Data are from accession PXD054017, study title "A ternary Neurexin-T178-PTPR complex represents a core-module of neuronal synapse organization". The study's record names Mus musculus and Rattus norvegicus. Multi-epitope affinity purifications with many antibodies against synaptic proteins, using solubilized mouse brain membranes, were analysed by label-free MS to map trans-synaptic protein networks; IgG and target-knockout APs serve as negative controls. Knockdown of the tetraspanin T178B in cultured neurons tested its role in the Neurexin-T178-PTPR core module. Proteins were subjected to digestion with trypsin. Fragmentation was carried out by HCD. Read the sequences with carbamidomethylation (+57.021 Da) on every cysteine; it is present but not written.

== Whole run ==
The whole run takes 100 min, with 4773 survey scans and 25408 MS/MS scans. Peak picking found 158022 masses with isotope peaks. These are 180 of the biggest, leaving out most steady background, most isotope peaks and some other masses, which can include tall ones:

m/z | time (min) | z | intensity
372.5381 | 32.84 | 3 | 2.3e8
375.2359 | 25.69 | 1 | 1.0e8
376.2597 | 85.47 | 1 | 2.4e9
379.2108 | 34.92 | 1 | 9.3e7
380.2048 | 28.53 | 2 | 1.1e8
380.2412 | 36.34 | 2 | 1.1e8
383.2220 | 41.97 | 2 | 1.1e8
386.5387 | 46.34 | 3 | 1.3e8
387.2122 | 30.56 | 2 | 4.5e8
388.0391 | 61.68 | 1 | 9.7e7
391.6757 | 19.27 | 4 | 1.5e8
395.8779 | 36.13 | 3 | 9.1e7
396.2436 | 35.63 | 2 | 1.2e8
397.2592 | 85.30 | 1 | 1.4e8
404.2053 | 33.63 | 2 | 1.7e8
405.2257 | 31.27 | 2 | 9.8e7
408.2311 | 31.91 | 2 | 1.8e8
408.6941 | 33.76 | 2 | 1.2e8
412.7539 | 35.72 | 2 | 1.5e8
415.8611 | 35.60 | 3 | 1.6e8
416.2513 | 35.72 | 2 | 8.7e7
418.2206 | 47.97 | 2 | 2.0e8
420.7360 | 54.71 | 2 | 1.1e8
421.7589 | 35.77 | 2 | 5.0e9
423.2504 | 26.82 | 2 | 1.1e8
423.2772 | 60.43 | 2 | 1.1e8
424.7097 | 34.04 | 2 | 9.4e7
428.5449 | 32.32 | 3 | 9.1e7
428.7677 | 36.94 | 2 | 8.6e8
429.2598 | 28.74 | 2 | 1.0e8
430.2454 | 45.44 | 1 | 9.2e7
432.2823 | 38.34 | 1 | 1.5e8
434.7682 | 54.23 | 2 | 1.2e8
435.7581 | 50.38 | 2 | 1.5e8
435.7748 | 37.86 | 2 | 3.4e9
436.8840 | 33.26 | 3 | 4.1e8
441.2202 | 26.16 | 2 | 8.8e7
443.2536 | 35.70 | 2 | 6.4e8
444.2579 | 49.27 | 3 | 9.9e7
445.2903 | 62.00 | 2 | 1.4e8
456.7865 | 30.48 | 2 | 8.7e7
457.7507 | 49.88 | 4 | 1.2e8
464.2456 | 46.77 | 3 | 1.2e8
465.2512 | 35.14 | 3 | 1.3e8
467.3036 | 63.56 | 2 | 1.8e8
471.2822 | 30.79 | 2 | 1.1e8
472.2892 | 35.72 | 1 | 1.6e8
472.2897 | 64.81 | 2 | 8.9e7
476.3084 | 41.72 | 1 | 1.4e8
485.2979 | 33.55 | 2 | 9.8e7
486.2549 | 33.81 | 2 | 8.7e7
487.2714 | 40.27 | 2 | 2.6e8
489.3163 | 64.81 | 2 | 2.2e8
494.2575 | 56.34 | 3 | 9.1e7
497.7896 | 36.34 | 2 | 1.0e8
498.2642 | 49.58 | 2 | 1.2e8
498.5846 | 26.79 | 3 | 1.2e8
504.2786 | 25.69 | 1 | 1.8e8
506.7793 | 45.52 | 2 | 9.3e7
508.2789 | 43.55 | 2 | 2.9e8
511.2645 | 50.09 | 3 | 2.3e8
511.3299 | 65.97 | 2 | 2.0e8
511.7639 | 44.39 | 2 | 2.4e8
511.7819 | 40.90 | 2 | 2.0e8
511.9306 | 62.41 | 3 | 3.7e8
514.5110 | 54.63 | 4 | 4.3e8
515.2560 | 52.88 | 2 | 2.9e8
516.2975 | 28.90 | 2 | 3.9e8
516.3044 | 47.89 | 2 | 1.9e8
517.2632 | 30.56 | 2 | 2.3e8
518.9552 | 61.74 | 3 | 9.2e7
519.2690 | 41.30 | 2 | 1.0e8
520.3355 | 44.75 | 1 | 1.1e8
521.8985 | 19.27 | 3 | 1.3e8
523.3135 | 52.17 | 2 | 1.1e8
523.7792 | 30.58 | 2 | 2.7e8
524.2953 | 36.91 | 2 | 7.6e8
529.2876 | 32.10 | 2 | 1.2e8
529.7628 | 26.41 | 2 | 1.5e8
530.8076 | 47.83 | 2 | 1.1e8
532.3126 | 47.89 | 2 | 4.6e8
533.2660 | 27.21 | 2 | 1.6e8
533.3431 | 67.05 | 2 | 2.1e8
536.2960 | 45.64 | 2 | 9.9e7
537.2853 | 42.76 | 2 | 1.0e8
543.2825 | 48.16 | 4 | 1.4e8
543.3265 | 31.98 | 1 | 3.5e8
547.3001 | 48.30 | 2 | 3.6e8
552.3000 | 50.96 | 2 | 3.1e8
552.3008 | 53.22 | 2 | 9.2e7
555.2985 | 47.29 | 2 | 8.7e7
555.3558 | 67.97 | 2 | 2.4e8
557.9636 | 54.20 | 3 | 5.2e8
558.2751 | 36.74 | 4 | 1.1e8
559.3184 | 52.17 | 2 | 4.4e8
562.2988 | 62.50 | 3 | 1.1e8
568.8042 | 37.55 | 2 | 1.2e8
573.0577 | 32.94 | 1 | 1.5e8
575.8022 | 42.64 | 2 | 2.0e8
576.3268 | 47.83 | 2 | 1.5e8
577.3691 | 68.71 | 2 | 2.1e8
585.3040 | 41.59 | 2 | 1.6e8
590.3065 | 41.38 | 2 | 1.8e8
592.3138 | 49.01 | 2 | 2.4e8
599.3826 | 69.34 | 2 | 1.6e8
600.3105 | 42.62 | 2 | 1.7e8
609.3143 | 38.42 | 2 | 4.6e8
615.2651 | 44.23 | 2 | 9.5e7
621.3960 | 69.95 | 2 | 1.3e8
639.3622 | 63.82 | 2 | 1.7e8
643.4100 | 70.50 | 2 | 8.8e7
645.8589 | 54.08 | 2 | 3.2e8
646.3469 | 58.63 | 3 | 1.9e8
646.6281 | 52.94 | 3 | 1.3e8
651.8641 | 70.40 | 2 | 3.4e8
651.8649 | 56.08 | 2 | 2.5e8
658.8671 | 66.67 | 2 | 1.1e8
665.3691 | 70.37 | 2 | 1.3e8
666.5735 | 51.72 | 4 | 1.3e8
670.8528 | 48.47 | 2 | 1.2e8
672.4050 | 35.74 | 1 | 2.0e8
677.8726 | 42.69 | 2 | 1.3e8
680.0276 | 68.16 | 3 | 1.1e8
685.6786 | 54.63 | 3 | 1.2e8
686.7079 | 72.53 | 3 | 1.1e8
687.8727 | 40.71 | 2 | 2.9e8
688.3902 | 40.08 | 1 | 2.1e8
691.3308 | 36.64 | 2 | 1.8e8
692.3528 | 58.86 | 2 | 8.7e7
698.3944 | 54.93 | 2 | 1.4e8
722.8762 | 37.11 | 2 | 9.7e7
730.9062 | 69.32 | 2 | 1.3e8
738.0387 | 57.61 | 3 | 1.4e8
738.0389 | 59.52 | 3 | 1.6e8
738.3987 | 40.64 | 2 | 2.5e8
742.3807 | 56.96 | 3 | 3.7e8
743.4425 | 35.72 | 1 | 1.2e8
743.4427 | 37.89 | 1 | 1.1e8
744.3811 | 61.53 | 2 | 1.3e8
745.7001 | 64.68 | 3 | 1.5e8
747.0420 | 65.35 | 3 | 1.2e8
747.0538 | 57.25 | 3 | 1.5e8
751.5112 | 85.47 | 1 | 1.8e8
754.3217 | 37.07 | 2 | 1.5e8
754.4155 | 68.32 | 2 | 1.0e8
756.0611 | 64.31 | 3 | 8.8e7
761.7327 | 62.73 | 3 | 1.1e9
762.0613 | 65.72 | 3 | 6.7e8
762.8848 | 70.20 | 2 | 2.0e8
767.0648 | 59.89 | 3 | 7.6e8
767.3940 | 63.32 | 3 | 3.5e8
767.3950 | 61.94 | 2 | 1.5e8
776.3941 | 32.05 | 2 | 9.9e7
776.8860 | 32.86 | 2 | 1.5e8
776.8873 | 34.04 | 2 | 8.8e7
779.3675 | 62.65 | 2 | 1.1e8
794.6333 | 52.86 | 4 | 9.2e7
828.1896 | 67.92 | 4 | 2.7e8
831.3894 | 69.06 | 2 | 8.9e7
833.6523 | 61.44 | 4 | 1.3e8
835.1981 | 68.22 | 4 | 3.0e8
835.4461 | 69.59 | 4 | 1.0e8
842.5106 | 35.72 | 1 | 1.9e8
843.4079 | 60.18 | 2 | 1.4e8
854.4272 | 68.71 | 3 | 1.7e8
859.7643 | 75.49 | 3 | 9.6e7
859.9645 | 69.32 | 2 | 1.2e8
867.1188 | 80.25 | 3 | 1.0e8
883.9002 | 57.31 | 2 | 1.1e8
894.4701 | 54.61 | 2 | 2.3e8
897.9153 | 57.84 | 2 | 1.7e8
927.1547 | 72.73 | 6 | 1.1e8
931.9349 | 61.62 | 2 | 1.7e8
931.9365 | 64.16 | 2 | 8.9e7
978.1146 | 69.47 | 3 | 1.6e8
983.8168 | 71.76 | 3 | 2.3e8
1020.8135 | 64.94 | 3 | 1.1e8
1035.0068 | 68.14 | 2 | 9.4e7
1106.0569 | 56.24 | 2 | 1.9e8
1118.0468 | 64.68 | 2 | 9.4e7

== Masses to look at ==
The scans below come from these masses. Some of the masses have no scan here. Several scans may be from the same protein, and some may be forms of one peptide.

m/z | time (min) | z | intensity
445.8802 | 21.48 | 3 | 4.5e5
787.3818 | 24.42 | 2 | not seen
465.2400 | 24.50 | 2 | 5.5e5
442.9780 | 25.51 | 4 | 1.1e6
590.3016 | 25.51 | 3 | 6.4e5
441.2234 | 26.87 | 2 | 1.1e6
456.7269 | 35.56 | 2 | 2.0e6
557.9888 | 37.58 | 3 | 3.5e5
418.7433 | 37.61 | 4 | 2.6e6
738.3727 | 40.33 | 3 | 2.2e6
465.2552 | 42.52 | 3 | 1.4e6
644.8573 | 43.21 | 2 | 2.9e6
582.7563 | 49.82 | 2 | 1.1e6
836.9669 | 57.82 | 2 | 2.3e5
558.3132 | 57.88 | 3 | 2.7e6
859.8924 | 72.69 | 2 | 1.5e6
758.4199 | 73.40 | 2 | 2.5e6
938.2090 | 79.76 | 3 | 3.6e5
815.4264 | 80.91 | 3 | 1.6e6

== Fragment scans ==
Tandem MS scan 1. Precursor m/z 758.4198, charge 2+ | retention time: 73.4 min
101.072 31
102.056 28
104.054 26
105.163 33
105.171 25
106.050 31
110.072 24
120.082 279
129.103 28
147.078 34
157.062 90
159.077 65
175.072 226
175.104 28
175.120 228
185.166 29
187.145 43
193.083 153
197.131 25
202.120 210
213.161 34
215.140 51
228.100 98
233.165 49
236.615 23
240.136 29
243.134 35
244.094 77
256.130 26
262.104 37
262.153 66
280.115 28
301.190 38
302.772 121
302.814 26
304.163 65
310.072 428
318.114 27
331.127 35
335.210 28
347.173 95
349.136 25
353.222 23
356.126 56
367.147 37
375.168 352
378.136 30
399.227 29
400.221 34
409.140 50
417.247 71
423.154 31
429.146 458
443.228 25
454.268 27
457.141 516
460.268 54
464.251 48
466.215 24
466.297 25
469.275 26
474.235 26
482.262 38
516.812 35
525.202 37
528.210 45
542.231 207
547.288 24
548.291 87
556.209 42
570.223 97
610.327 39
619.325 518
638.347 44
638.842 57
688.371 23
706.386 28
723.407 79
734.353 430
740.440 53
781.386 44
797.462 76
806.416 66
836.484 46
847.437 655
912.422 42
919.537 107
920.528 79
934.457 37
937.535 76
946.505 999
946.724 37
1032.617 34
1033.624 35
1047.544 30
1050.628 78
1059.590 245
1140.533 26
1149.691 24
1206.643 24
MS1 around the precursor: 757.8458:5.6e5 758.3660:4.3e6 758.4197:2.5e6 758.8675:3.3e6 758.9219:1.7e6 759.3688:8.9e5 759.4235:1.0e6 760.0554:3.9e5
Candidate sequences:
  (pyro)-QKLEQIITLVSSSS (prob. 0.90)
Source protein: Plexin-A3 (Plxna3, D3ZPX4, Rattus norvegicus)
Explained peaks:
* 101.072 = Imm-Q
* 102.056 = Imm-E
* 106.050 = y1
* 175.072 = y2-18
* 193.083 = y2
* 240.136 = b2
* 262.104 = y3-18
* 280.115 = y3
* 335.210 = b3-18
* 349.136 = y4-18
* 353.222 = b3
* 367.147 = y4
* 454.268 = a4
* 460.268 = b8-18(2+)
* 464.251 = b4-18
* 466.215 = y5
* 469.275 = b8(2+)
* 482.262 = b4
* 516.812 = b9-18(2+)
* 610.327 = b5
* 706.386 = b6-17
* 723.407 = b6
* 836.484 = b7
* 919.537 = b8-18
* 937.535 = b8
* 1032.617 = b9-18
* 1033.624 = b9-18+i
* 1050.628 = b9
* 1149.691 = b10

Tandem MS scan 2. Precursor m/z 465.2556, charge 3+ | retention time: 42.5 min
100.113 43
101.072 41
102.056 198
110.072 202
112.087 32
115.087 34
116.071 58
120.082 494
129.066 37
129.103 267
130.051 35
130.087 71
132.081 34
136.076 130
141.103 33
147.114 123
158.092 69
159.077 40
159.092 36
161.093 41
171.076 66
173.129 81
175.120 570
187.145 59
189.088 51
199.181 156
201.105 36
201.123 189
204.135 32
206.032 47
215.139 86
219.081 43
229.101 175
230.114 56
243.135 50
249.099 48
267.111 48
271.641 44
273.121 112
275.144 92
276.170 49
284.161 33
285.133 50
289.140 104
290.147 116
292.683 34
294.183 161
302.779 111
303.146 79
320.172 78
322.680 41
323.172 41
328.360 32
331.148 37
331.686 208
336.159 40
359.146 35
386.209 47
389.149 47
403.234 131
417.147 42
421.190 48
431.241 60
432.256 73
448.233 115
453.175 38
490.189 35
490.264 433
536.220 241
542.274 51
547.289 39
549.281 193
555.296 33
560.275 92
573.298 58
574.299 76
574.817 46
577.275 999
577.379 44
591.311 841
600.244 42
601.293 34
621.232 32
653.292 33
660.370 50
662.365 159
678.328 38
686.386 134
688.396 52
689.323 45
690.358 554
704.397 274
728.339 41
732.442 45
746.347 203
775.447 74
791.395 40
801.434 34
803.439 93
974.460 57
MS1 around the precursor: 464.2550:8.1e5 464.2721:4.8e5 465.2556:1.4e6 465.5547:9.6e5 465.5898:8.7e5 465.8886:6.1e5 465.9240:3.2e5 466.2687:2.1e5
Candidate sequences:
  YRQEILTSLDR (prob. 0.99)
Source protein: Plexin-A3 (Plxna3, D3ZPX4, Rattus norvegicus)
Explained peaks:
* 101.072 = Imm-Q
* 102.056 = Imm-E
* 112.087 = Imm-R-17
* 136.076 = Imm-Y
* 158.092 = y1-17
* 161.093 = internal TS-28
* 171.076 = internal TS-18
* 173.129 = internal SL-28
* 175.120 = y1
* 187.145 = internal LT-28
* 189.088 = internal TS
* 201.123 = internal SL
* 215.139 = internal LT
* 243.135 = internal EI
* 273.121 = y2-17
* 289.140 = b4(2+)
* 290.147 = y2
* 303.146 = b2-17
* 320.172 = b2
* 386.209 = y3-17
* 403.234 = y3
* 448.233 = b3
* 490.264 = y4
* 549.281 = a4
* 573.298 = y5-18
* 577.275 = b4
* 591.311 = y5
* 662.365 = a5
* 686.386 = y6-18
* 690.358 = b5
* 704.397 = y6
* 775.447 = a6
* 803.439 = b6

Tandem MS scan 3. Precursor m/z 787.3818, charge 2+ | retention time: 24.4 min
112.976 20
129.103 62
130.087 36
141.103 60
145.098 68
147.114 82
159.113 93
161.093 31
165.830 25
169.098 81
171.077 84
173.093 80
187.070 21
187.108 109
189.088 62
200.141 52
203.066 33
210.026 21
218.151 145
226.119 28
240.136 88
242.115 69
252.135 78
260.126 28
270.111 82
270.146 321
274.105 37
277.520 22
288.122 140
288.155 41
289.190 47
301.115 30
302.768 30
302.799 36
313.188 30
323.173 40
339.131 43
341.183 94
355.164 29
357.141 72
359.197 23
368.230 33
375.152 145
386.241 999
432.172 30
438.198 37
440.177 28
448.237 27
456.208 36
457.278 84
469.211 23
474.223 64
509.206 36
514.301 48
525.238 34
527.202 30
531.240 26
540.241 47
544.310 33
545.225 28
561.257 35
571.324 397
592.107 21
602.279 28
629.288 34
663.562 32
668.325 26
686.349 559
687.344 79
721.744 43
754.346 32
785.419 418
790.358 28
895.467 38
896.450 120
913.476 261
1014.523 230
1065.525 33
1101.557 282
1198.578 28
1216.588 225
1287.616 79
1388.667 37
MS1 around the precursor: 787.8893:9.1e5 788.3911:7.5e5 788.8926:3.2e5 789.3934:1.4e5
Candidate sequences: none found

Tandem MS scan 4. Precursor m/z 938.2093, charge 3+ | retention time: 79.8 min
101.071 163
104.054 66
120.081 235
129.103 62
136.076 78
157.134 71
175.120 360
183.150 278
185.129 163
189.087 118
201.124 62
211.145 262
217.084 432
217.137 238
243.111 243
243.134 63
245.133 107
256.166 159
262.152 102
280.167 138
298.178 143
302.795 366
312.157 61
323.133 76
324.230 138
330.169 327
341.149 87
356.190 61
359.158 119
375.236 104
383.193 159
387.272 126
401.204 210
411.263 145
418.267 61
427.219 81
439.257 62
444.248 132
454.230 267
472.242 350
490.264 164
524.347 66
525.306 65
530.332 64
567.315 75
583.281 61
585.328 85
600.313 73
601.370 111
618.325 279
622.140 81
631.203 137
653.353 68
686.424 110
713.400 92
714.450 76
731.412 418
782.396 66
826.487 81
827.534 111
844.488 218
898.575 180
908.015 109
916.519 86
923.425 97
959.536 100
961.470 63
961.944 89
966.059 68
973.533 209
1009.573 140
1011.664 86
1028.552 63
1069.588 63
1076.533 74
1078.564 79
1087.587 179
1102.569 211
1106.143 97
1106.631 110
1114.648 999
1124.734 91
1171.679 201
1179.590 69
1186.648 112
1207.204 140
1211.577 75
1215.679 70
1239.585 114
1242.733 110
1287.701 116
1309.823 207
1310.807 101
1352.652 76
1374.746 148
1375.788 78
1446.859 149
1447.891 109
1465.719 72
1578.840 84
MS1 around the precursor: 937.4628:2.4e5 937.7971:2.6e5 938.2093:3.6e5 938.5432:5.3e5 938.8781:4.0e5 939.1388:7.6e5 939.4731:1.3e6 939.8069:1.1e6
Candidate sequences:
  SELAALPLSVQQEHGQLLALLAELLR (prob. 0.99)
Source protein: ATP-dependent RNA helicase DHX30 (Dhx30, Q99PU8, Mus musculus)
Explained peaks:
* 101.071 = Imm-Q
* 175.120 = y1
* 189.087 = a2
* 217.084 = b2
* 256.166 = internal LAA
* 280.167 = internal PLS-18
* 298.178 = internal PLS
* 312.157 = b3-18
* 324.230 = internal LPL
* 330.169 = b3
* 383.193 = b4-18
* 401.204 = b4
* 411.263 = internal LPLS
* 444.248 = a5
* 454.230 = b5-18
* 472.242 = b5
* 525.306 = internal PLSVQ
* 530.332 = y4
* 567.315 = b6-18
* 585.328 = b6
* 601.370 = y5
* 714.450 = y6
* 827.534 = y7
* 898.575 = y8
* 908.015 = y16-17(2+)
* 916.519 = y16(2+)
* 966.059 = y17(2+)
* 1009.573 = y18(2+)
* 1011.664 = y9
* 1106.143 = y20-17(2+)
* 1106.631 = b21(2+)
* 1114.648 = y20(2+)
* 1124.734 = y10
* 1309.823 = y12
* 1446.859 = y13

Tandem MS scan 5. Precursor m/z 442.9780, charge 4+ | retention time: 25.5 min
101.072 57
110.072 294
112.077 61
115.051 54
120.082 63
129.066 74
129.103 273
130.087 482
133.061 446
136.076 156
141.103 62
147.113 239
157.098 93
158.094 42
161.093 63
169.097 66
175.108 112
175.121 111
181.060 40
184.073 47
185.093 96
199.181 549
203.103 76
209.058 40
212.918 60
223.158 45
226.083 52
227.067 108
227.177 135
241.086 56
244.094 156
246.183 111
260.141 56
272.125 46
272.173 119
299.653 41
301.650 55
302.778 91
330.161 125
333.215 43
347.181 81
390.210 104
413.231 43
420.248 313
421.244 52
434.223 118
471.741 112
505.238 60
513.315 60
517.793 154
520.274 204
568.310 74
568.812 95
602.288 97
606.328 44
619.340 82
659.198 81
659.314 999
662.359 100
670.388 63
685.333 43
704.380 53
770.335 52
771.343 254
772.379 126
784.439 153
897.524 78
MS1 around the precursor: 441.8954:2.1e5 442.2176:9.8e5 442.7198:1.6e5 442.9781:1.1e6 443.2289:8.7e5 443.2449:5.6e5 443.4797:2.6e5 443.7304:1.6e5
Candidate sequences:
  DQTTSTTHINHISSVK (prob. 0.99)
Source protein: Family with sequence similarity 171, member B (Fam171b, D3ZTG3, Rattus norvegicus)
Explained peaks:
* 101.072 = Imm-Q
* 110.072 = Imm-H
* 129.103 = y1-18
* 130.087 = y1-17
* 147.113 = y1
* 226.083 = b2-18
* 227.067 = b2-17
* 244.094 = b2
* 246.183 = y2
* 333.215 = y3
* 420.248 = y4
* 517.793 = y9(2+)
* 568.310 = y10(2+)
* 568.812 = y10(2+)+i
* 662.359 = y12(2+)
* 670.388 = y6
* 704.380 = y13-17(2+)
* 784.439 = y7
* 897.524 = y8

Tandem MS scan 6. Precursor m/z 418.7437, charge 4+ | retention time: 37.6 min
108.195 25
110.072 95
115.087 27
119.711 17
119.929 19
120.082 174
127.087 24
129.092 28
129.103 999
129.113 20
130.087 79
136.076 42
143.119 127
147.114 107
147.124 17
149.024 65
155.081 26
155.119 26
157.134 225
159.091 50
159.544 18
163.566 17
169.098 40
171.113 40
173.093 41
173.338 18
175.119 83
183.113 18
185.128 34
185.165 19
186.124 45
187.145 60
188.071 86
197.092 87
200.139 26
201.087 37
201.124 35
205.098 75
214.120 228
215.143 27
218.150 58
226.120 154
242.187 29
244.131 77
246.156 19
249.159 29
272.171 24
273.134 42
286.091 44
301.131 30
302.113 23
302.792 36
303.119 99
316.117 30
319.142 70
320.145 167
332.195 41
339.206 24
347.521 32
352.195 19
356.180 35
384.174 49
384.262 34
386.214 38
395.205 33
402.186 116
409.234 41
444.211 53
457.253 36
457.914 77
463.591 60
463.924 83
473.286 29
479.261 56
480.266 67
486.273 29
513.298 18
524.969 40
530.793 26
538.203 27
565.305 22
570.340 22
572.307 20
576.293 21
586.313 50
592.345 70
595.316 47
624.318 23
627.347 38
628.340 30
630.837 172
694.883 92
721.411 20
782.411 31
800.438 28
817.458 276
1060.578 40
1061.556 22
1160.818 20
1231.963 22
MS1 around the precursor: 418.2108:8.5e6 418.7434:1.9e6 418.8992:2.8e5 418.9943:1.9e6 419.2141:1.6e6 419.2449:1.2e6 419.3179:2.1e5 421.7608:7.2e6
Candidate sequences:
  VALKAEDKPQLFNAK (prob. 0.99)
Source protein: Family with sequence similarity 171, member B (Fam171b, D3ZTG3, Rattus norvegicus)
Explained peaks:
* 120.082 = Imm-F
* 129.103 = y1-18
* 130.087 = y1-17
* 143.119 = a2
* 147.114 = y1
* 171.113 = b2
* 200.139 = y2-18
* 201.124 = y2-17
* 218.150 = y2
* 316.117 = internal AED
* 332.195 = y3
* 339.206 = internal PQL
* 352.195 = y6-17(2+)
* 384.262 = internal ALKA
* 409.234 = y7(2+)
* 444.211 = internal KAED
* 463.591 = y12(3+)
* 463.924 = y12(3+)+i
* 473.286 = y8(2+)
* 479.261 = y4
* 486.273 = internal PQLF
* 524.969 = y14(3+)
* 530.793 = y9(2+)
* 586.313 = y10-18(2+)
* 592.345 = y5
* 595.316 = y10(2+)
* 630.837 = y11(2+)
* 694.883 = y12(2+)
* 800.438 = y7-17
* 817.458 = y7
* 1060.578 = y9

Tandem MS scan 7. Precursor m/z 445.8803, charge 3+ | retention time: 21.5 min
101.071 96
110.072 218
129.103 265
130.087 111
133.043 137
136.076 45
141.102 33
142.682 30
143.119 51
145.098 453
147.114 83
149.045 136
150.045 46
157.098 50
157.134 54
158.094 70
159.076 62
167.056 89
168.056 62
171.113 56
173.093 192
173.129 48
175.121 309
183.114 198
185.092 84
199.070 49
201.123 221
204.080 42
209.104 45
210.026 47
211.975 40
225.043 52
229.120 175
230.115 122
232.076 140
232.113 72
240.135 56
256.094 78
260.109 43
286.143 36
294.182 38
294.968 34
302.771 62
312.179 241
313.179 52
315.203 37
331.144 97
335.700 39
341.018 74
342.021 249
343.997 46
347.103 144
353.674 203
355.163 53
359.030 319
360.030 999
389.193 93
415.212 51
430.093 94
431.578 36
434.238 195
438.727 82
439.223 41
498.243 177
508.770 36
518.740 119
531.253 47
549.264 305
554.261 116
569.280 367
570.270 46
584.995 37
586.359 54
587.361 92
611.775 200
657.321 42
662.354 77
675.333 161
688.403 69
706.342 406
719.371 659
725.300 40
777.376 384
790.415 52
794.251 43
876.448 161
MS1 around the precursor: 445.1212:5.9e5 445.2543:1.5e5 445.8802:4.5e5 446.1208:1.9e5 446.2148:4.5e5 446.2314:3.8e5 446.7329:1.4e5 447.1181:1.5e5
Candidate sequences:
  LDACVAHAGEHR (prob. 0.99)
Source protein: Semaphorin-4F (Sema4f, Q9Z123, Mus musculus)
Explained peaks:
* 110.072 = Imm-H
* 133.043 = Imm-C(cam)
* 158.094 = y1-17
* 175.121 = y1
* 201.123 = a2
* 229.120 = b2
* 312.179 = y2
* 331.144 = internal ACV
* 347.103 = internal DAC
* 353.674 = y6(2+)
* 389.193 = y7(2+)
* 438.727 = y8(2+)
* 498.243 = y4
* 518.740 = y9(2+)
* 554.261 = y10(2+)
* 569.280 = y5
* 611.775 = y11(2+)
* 706.342 = y6
* 777.376 = y7
* 876.448 = y8
Another precursor seems to contribute: TAGLDTSAR/2 at m/z 446.23, with b2 173.093, b3 230.115, y4 434.238, y5 549.264, y7 719.371

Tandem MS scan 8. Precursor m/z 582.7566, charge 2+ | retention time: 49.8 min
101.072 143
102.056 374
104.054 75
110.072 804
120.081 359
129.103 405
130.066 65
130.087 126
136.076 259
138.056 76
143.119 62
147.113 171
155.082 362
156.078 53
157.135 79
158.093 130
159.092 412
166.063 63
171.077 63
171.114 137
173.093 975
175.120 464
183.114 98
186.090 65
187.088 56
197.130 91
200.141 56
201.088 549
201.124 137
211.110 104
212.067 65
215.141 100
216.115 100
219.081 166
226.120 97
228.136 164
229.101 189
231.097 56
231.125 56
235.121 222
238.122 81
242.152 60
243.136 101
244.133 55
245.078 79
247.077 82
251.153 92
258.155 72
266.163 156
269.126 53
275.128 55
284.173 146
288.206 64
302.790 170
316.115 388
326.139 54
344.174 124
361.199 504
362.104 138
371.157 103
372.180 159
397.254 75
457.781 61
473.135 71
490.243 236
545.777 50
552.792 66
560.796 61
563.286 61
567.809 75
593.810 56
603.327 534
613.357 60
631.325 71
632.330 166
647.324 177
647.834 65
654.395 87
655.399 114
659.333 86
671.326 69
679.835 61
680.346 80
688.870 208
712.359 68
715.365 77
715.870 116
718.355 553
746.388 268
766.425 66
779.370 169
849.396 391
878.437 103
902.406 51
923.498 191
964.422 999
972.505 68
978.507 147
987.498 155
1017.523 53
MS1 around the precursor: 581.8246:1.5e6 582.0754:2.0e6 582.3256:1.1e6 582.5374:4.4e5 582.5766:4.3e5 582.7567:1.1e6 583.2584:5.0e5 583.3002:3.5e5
Candidate sequences:
  AEDMDLEWR (prob. 0.99)
Source protein: Plexin-A3 (Plxna3, D3ZPX4, Rattus norvegicus)
Explained peaks:
* 102.056 = Imm-E
* 104.054 = Imm-M
* 158.093 = y1-17
* 159.092 = Imm-W
* 173.093 = a2
* 175.120 = y1
* 201.088 = b2
* 316.115 = b3
* 344.174 = y2-17
* 361.199 = y2
* 362.104 = internal DMD
* 490.243 = y3
* 603.327 = y4
* 718.355 = y5
* 849.396 = y6
* 964.422 = y7

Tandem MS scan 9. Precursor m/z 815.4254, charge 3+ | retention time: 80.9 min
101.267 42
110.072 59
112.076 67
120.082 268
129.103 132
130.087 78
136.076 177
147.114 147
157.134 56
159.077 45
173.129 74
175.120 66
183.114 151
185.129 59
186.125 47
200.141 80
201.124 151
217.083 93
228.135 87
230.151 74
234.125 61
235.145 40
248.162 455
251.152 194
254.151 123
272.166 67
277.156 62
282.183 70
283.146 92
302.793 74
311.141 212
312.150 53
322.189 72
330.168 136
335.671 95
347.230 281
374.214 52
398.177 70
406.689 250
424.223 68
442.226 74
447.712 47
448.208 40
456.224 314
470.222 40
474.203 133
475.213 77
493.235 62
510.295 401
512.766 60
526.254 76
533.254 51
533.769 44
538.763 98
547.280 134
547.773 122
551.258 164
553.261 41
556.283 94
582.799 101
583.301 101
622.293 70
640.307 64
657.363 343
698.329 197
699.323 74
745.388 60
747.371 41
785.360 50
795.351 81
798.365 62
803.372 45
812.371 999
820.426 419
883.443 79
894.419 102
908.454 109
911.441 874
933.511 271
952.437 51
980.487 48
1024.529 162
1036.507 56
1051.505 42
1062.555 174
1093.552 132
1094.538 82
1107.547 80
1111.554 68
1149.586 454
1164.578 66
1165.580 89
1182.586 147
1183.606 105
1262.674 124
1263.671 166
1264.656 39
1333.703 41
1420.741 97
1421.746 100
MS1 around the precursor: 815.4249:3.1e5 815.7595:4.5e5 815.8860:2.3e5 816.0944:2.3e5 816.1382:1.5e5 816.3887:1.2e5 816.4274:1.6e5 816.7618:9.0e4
Candidate sequences:
  LHANDFNVLSALSELYFYVTK (prob. 0.99)
Source protein: Plexin-A3 (Plxna3, D3ZPX4, Rattus norvegicus)
Explained peaks:
* 110.072 = Imm-H
* 120.082 = Imm-F
* 129.103 = y1-18
* 130.087 = y1-17
* 136.076 = Imm-Y
* 147.114 = y1
* 157.134 = internal AL-28
* 159.077 = internal SA
* 173.129 = internal LS-28
* 183.114 = internal LS-18
* 185.129 = internal AL
* 201.124 = internal LS
* 217.083 = internal SE
* 230.151 = y2-18
* 248.162 = y2
* 251.152 = b2
* 277.156 = internal LY
* 283.146 = internal YF-28
* 311.141 = internal YF
* 322.189 = b3
* 330.168 = internal LSE
* 347.230 = y3
* 398.177 = b7-17(2+)
* 406.689 = b7(2+)
* 424.223 = internal LYF
* 447.712 = b8-17(2+)
* 456.224 = b8(2+)
* 474.203 = internal YFY
* 493.235 = internal SELY
* 510.295 = y4
* 512.766 = b9(2+)
* 533.254 = b5-18
* 547.280 = b10-18(2+)
* 547.773 = b10-17(2+)
* 551.258 = b5
* 556.283 = b10(2+)
* 582.799 = b11-18(2+)
* 583.301 = b11-18(2+)+i
* 657.363 = y5
* 698.329 = b6
* 747.371 = b14-18(2+)
* 795.351 = b7-17
* 812.371 = b7
* 820.426 = y6
* 883.443 = a8
* 894.419 = b8-17
* 911.441 = b8
* 933.511 = y7
* 1024.529 = b9
* 1062.555 = y8
* 1093.552 = b10-18
* 1094.538 = b10-17
* 1111.554 = b10
* 1149.586 = y9
* 1164.578 = b11-18
* 1165.580 = b11-18+i
* 1182.586 = b11
* 1262.674 = y10
* 1263.671 = y10+i
* 1333.703 = y11
* 1420.741 = y12
* 1421.746 = y12+i

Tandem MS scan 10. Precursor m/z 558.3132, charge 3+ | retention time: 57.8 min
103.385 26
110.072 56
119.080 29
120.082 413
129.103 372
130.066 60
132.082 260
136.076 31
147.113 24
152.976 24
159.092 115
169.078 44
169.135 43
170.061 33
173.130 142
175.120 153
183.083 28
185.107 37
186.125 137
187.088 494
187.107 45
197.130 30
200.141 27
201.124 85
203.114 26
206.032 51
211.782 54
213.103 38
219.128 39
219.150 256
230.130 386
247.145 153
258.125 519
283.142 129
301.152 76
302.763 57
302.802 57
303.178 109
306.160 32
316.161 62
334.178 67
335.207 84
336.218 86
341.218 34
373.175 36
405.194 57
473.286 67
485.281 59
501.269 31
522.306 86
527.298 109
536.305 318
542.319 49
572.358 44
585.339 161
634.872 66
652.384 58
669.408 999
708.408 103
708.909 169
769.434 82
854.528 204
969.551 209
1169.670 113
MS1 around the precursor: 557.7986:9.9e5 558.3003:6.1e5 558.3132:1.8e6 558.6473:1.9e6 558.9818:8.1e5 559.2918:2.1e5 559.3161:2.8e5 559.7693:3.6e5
Candidate sequences:
  AWFVSLDGKPVAQVR (prob. 0.98)
Source protein: Family with sequence similarity 171, member B (Fam171b, D3ZTG3, Rattus norvegicus)
Explained peaks:
* 120.082 = Imm-F
* 159.092 = Imm-W
* 169.135 = internal PV-28
* 173.130 = internal SL-28
* 175.120 = y1
* 186.125 = internal GK
* 187.107 = internal VS
* 197.130 = internal PV
* 201.124 = internal SL
* 219.150 = internal FV-28
* 230.130 = a2
* 247.145 = internal FV
* 258.125 = b2
* 301.152 = internal DGK
* 334.178 = internal FVS
* 335.207 = y6(2+)
* 373.175 = internal SLDG
* 405.194 = b3
* 473.286 = y4
* 485.281 = y9(2+)
* 572.358 = y5
* 585.339 = y11(2+)
* 634.872 = y12(2+)
* 652.384 = y6-17
* 669.408 = y6
* 708.408 = y13(2+)
* 708.909 = y13(2+)+i
* 854.528 = y8
* 969.551 = y9
* 1169.670 = y11

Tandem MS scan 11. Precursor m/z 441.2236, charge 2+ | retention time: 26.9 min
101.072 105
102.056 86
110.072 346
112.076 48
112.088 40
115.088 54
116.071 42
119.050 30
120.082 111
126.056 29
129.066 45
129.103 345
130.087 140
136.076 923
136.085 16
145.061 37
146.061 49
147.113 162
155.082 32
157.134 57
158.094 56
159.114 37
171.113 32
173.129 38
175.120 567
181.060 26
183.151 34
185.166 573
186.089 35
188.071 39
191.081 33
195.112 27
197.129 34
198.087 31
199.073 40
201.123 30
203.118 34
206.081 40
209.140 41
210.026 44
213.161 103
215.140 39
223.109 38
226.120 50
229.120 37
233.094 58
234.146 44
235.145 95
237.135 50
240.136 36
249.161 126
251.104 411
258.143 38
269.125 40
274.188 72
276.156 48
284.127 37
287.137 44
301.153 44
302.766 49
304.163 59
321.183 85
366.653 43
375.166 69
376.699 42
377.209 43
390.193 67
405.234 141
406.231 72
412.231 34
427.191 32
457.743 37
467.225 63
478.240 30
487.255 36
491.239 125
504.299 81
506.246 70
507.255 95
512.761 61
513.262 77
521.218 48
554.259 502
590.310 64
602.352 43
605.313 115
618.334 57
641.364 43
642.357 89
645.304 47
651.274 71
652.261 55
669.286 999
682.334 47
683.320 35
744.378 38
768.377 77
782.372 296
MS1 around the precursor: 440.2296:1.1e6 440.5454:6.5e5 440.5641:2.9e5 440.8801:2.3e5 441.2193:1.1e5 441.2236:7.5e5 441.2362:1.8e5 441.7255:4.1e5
Candidate sequences:
  VLDSYER (prob. 0.99)
Source protein: Semaphorin-4F (Sema4f, Q9Z123, Mus musculus)
Explained peaks:
* 102.056 = Imm-E
* 112.088 = Imm-R-17
* 136.076 = Imm-Y
* 158.094 = y1-17
* 175.120 = y1
* 185.166 = a2
* 201.123 = internal LD-28
* 213.161 = b2
* 223.109 = internal SY-28
* 229.120 = internal LD
* 233.094 = internal SY-18
* 251.104 = internal SY
* 287.137 = y2-17
* 304.163 = y2
* 467.225 = y3
* 554.259 = y4
* 651.274 = y5-18
* 652.261 = y5-17
* 669.286 = y5
* 782.372 = y6

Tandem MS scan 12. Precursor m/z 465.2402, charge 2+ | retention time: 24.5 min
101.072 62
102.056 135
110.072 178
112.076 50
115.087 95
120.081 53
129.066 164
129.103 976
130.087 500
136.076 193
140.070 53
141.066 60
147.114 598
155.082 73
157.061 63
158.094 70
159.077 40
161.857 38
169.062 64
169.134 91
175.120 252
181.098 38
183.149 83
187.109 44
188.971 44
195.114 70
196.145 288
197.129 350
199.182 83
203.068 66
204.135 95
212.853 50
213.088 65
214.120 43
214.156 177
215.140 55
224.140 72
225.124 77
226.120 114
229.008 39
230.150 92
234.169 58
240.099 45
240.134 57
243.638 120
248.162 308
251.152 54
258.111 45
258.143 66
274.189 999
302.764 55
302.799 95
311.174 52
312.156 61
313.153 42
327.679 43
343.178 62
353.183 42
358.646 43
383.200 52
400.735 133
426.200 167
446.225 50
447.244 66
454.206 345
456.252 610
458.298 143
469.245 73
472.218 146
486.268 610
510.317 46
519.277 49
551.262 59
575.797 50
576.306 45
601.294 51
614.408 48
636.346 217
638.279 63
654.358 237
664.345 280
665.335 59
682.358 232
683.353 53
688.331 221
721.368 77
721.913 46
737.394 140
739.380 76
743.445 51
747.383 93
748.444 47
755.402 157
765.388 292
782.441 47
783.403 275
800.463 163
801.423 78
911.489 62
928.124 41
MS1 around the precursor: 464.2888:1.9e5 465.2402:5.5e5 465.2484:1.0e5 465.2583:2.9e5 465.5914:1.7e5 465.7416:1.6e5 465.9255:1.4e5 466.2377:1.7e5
Candidate sequences:
  QISDPDVR (prob. 0.99)
Source protein: Plexin-A3 (Plxna3, D3ZPX4, Rattus norvegicus)
Explained peaks:
* 101.072 = a1
* 158.094 = y1-17
* 175.120 = y1
* 214.156 = a2
* 224.140 = b2-18
* 225.124 = b2-17
* 243.638 = y4(2+)
* 274.189 = y2
* 311.174 = b3-18
* 312.156 = b3-17
* 426.200 = b4-18
* 469.245 = y4-17
* 486.268 = y4
* 601.294 = y5
* 638.279 = b6-18
* 688.331 = y6
* 783.403 = y7-18
* 801.423 = y7

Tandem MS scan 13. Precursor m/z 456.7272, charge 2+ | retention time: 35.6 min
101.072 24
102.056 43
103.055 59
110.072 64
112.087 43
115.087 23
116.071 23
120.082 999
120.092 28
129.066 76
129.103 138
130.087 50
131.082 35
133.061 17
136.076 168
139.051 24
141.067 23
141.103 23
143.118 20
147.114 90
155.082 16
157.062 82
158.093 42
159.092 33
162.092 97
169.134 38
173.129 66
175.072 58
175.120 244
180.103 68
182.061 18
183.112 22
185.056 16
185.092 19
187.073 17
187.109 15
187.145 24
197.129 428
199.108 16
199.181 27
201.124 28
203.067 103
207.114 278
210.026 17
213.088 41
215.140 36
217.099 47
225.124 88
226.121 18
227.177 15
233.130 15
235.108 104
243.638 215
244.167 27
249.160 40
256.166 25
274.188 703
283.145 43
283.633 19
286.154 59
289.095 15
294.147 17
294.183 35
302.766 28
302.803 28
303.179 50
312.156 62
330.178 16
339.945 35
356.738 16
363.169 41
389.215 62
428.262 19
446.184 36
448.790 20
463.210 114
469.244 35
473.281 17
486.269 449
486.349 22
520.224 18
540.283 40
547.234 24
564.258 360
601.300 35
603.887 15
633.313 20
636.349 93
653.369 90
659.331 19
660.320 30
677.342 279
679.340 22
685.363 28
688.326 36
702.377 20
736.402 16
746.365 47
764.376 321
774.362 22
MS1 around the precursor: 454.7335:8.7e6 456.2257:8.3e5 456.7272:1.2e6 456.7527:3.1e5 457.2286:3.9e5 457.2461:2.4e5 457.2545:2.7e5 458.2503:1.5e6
Compared with scan 12, the neutral mass is about 17.03 Da lighter. The peaks in common include that scan's y1, y2, y4, y4(2+), y5 and y6.
Candidate sequences:
  (pyro)-QISDPDVR (prob. 0.95)
Source protein: Plexin-A3 (Plxna3, D3ZPX4, Rattus norvegicus)
Explained peaks:
* 101.072 = Imm-Q
* 112.087 = Imm-R-17
* 158.093 = y1-17
* 175.120 = y1
* 197.129 = a2
* 207.114 = b2-18
* 225.124 = b2
* 243.638 = y4(2+)
* 274.188 = y2
* 294.147 = b3-18
* 312.156 = b3
* 389.215 = y3
* 469.244 = y4-17
* 486.269 = y4
* 601.300 = y5
* 688.326 = y6
Another precursor seems to contribute: FSLTCQR/2 at m/z 456.22, with b2 235.108, y2 303.179, y3 463.210, y4 564.258, y5 677.342, y6 764.376

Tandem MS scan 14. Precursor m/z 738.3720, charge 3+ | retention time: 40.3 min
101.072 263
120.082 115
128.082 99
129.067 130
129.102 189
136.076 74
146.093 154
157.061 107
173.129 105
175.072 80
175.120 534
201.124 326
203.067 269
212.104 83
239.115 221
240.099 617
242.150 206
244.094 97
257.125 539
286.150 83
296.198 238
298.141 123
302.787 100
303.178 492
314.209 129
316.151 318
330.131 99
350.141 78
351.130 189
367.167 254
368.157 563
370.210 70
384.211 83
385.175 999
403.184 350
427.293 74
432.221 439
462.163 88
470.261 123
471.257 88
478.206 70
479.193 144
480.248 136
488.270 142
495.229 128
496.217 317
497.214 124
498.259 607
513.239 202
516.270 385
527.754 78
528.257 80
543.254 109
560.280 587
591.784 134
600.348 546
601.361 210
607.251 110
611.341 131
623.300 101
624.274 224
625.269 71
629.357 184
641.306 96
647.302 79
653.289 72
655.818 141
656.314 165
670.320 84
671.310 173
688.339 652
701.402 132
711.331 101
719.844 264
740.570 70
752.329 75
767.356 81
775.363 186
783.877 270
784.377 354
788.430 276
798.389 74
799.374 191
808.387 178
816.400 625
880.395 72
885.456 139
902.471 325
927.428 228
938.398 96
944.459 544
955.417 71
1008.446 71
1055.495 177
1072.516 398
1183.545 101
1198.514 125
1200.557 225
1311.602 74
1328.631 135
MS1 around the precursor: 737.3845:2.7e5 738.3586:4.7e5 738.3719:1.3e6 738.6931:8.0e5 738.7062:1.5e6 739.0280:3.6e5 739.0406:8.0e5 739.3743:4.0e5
Candidate sequences:
  SDLSLIQQQQQQQQQEQR (prob. 0.99)
Source protein: Family with sequence similarity 171, member B (Fam171b, D3ZTG3, Rattus norvegicus)
Explained peaks:
* 101.072 = Imm-Q
* 173.129 = internal LS-28
* 175.072 = a2
* 175.120 = y1
* 201.124 = internal LS
* 203.067 = b2
* 242.150 = internal IQ
* 257.125 = internal QQ
* 286.150 = y2-17
* 296.198 = internal LSL-18
* 298.141 = b3-18
* 303.178 = y2
* 314.209 = internal LSL
* 316.151 = b3
* 370.210 = internal IQQ
* 385.175 = b4-18
* 403.184 = b4
* 427.293 = internal LSLI
* 432.221 = y3
* 488.270 = a5
* 498.259 = b5-18
* 516.270 = b5
* 527.754 = y8-18(2+)
* 528.257 = y8-18(2+)+i
* 543.254 = y4-17
* 560.280 = y4
* 591.784 = y9-18(2+)
* 601.361 = a6
* 611.341 = b6-18
* 629.357 = b6
* 655.818 = y10-18(2+)
* 656.314 = y10-17(2+)
* 671.310 = y5-17
* 688.339 = y5
* 719.844 = y11-18(2+)
* 783.877 = y12-18(2+)
* 784.377 = y12-18(2+)+i
* 798.389 = y6-18
* 799.374 = y6-17
* 816.400 = y6
* 927.428 = y7-17
* 944.459 = y7
* 1055.495 = y8-17
* 1072.516 = y8
* 1183.545 = y9-17
* 1311.602 = y10-17
* 1328.631 = y10

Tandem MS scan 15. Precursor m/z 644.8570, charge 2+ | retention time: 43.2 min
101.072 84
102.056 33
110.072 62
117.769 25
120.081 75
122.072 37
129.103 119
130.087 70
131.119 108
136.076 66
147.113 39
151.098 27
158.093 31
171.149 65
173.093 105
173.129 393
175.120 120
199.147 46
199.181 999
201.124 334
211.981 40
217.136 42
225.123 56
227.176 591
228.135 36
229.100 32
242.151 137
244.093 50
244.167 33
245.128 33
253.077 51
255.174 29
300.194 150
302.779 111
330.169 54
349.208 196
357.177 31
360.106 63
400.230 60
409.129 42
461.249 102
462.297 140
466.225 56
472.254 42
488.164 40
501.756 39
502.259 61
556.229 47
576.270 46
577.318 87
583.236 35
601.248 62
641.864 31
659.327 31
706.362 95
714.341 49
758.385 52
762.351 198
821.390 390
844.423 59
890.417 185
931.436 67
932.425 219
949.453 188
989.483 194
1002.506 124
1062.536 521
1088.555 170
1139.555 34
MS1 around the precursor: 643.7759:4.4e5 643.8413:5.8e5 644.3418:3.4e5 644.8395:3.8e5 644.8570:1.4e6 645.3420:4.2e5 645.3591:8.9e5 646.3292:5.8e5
Candidate sequences:
  IILQDEDITTK (prob. 0.99)
Source protein: Plexin-A3 (Plxna3, D3ZPX4, Rattus norvegicus)
Explained peaks:
* 101.072 = Imm-Q
* 102.056 = Imm-E
* 129.103 = y1-18
* 130.087 = y1-17
* 147.113 = y1
* 199.181 = a2
* 227.176 = b2
* 242.151 = internal LQ
* 244.093 = internal QD
* 330.169 = internal DIT
* 349.208 = y3
* 357.177 = internal LQD
* 360.106 = internal DED
* 462.297 = y4
* 466.225 = y8-18(2+)
* 488.164 = internal QDED
* 577.318 = y5
* 706.362 = y6
* 821.390 = y7
* 931.436 = y8-18
* 932.425 = y8-17
* 949.453 = y8
* 1062.536 = y9

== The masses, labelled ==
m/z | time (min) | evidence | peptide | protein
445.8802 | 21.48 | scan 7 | LDACVAHAGEHR | Sema4f
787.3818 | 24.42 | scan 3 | unlabelled | -
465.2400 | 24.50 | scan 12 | QISDPDVR | Plxna3
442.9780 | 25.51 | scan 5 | DQTTSTTHINHISSVK | Fam171b
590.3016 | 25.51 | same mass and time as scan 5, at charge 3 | DQTTSTTHINHISSVK | Fam171b
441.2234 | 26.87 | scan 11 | VLDSYER | Sema4f
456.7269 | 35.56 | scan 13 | (pyro)-QISDPDVR | Plxna3
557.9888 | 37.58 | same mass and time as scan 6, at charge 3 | VALKAEDKPQLFNAK | Fam171b
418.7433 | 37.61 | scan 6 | VALKAEDKPQLFNAK | Fam171b
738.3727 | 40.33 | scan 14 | SDLSLIQQQQQQQQQEQR | Fam171b
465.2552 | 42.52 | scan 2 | YRQEILTSLDR | Plxna3
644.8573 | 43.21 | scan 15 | IILQDEDITTK | Plxna3
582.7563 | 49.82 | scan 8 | AEDMDLEWR | Plxna3
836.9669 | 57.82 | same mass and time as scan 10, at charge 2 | AWFVSLDGKPVAQVR | Fam171b
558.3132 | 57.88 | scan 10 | AWFVSLDGKPVAQVR | Fam171b
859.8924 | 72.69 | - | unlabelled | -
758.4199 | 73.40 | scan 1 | (pyro)-QKLEQIITLVSSSS | Plxna3
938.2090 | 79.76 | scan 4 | SELAALPLSVQQEHGQLLALLAELLR | Dhx30
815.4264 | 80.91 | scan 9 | LHANDFNVLSALSELYFYVTK | Plxna3

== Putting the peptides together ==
- Scans 1, 2, 8, 9, 12, 13 and 15: 6 peptides of Plexin-A3 (Plxna3, D3ZPX4, Rattus norvegicus). These scans cover residues 1527-1535, 1542-1552, 1706-1713, 1817-1848 and 1859-1872 of its 1872 residues.
- Scans 5, 6, 10 and 14: 4 peptides of Family with sequence similarity 171, member B (Fam171b, D3ZTG3, Rattus norvegicus). These scans cover residues 37-54, 397-427 and 668-682 of its 823 residues.
- Scans 7 and 11: 2 peptides of Semaphorin-4F (Sema4f, Q9Z123, Mus musculus). These scans cover residues 263-269 and 542-553 of its 777 residues.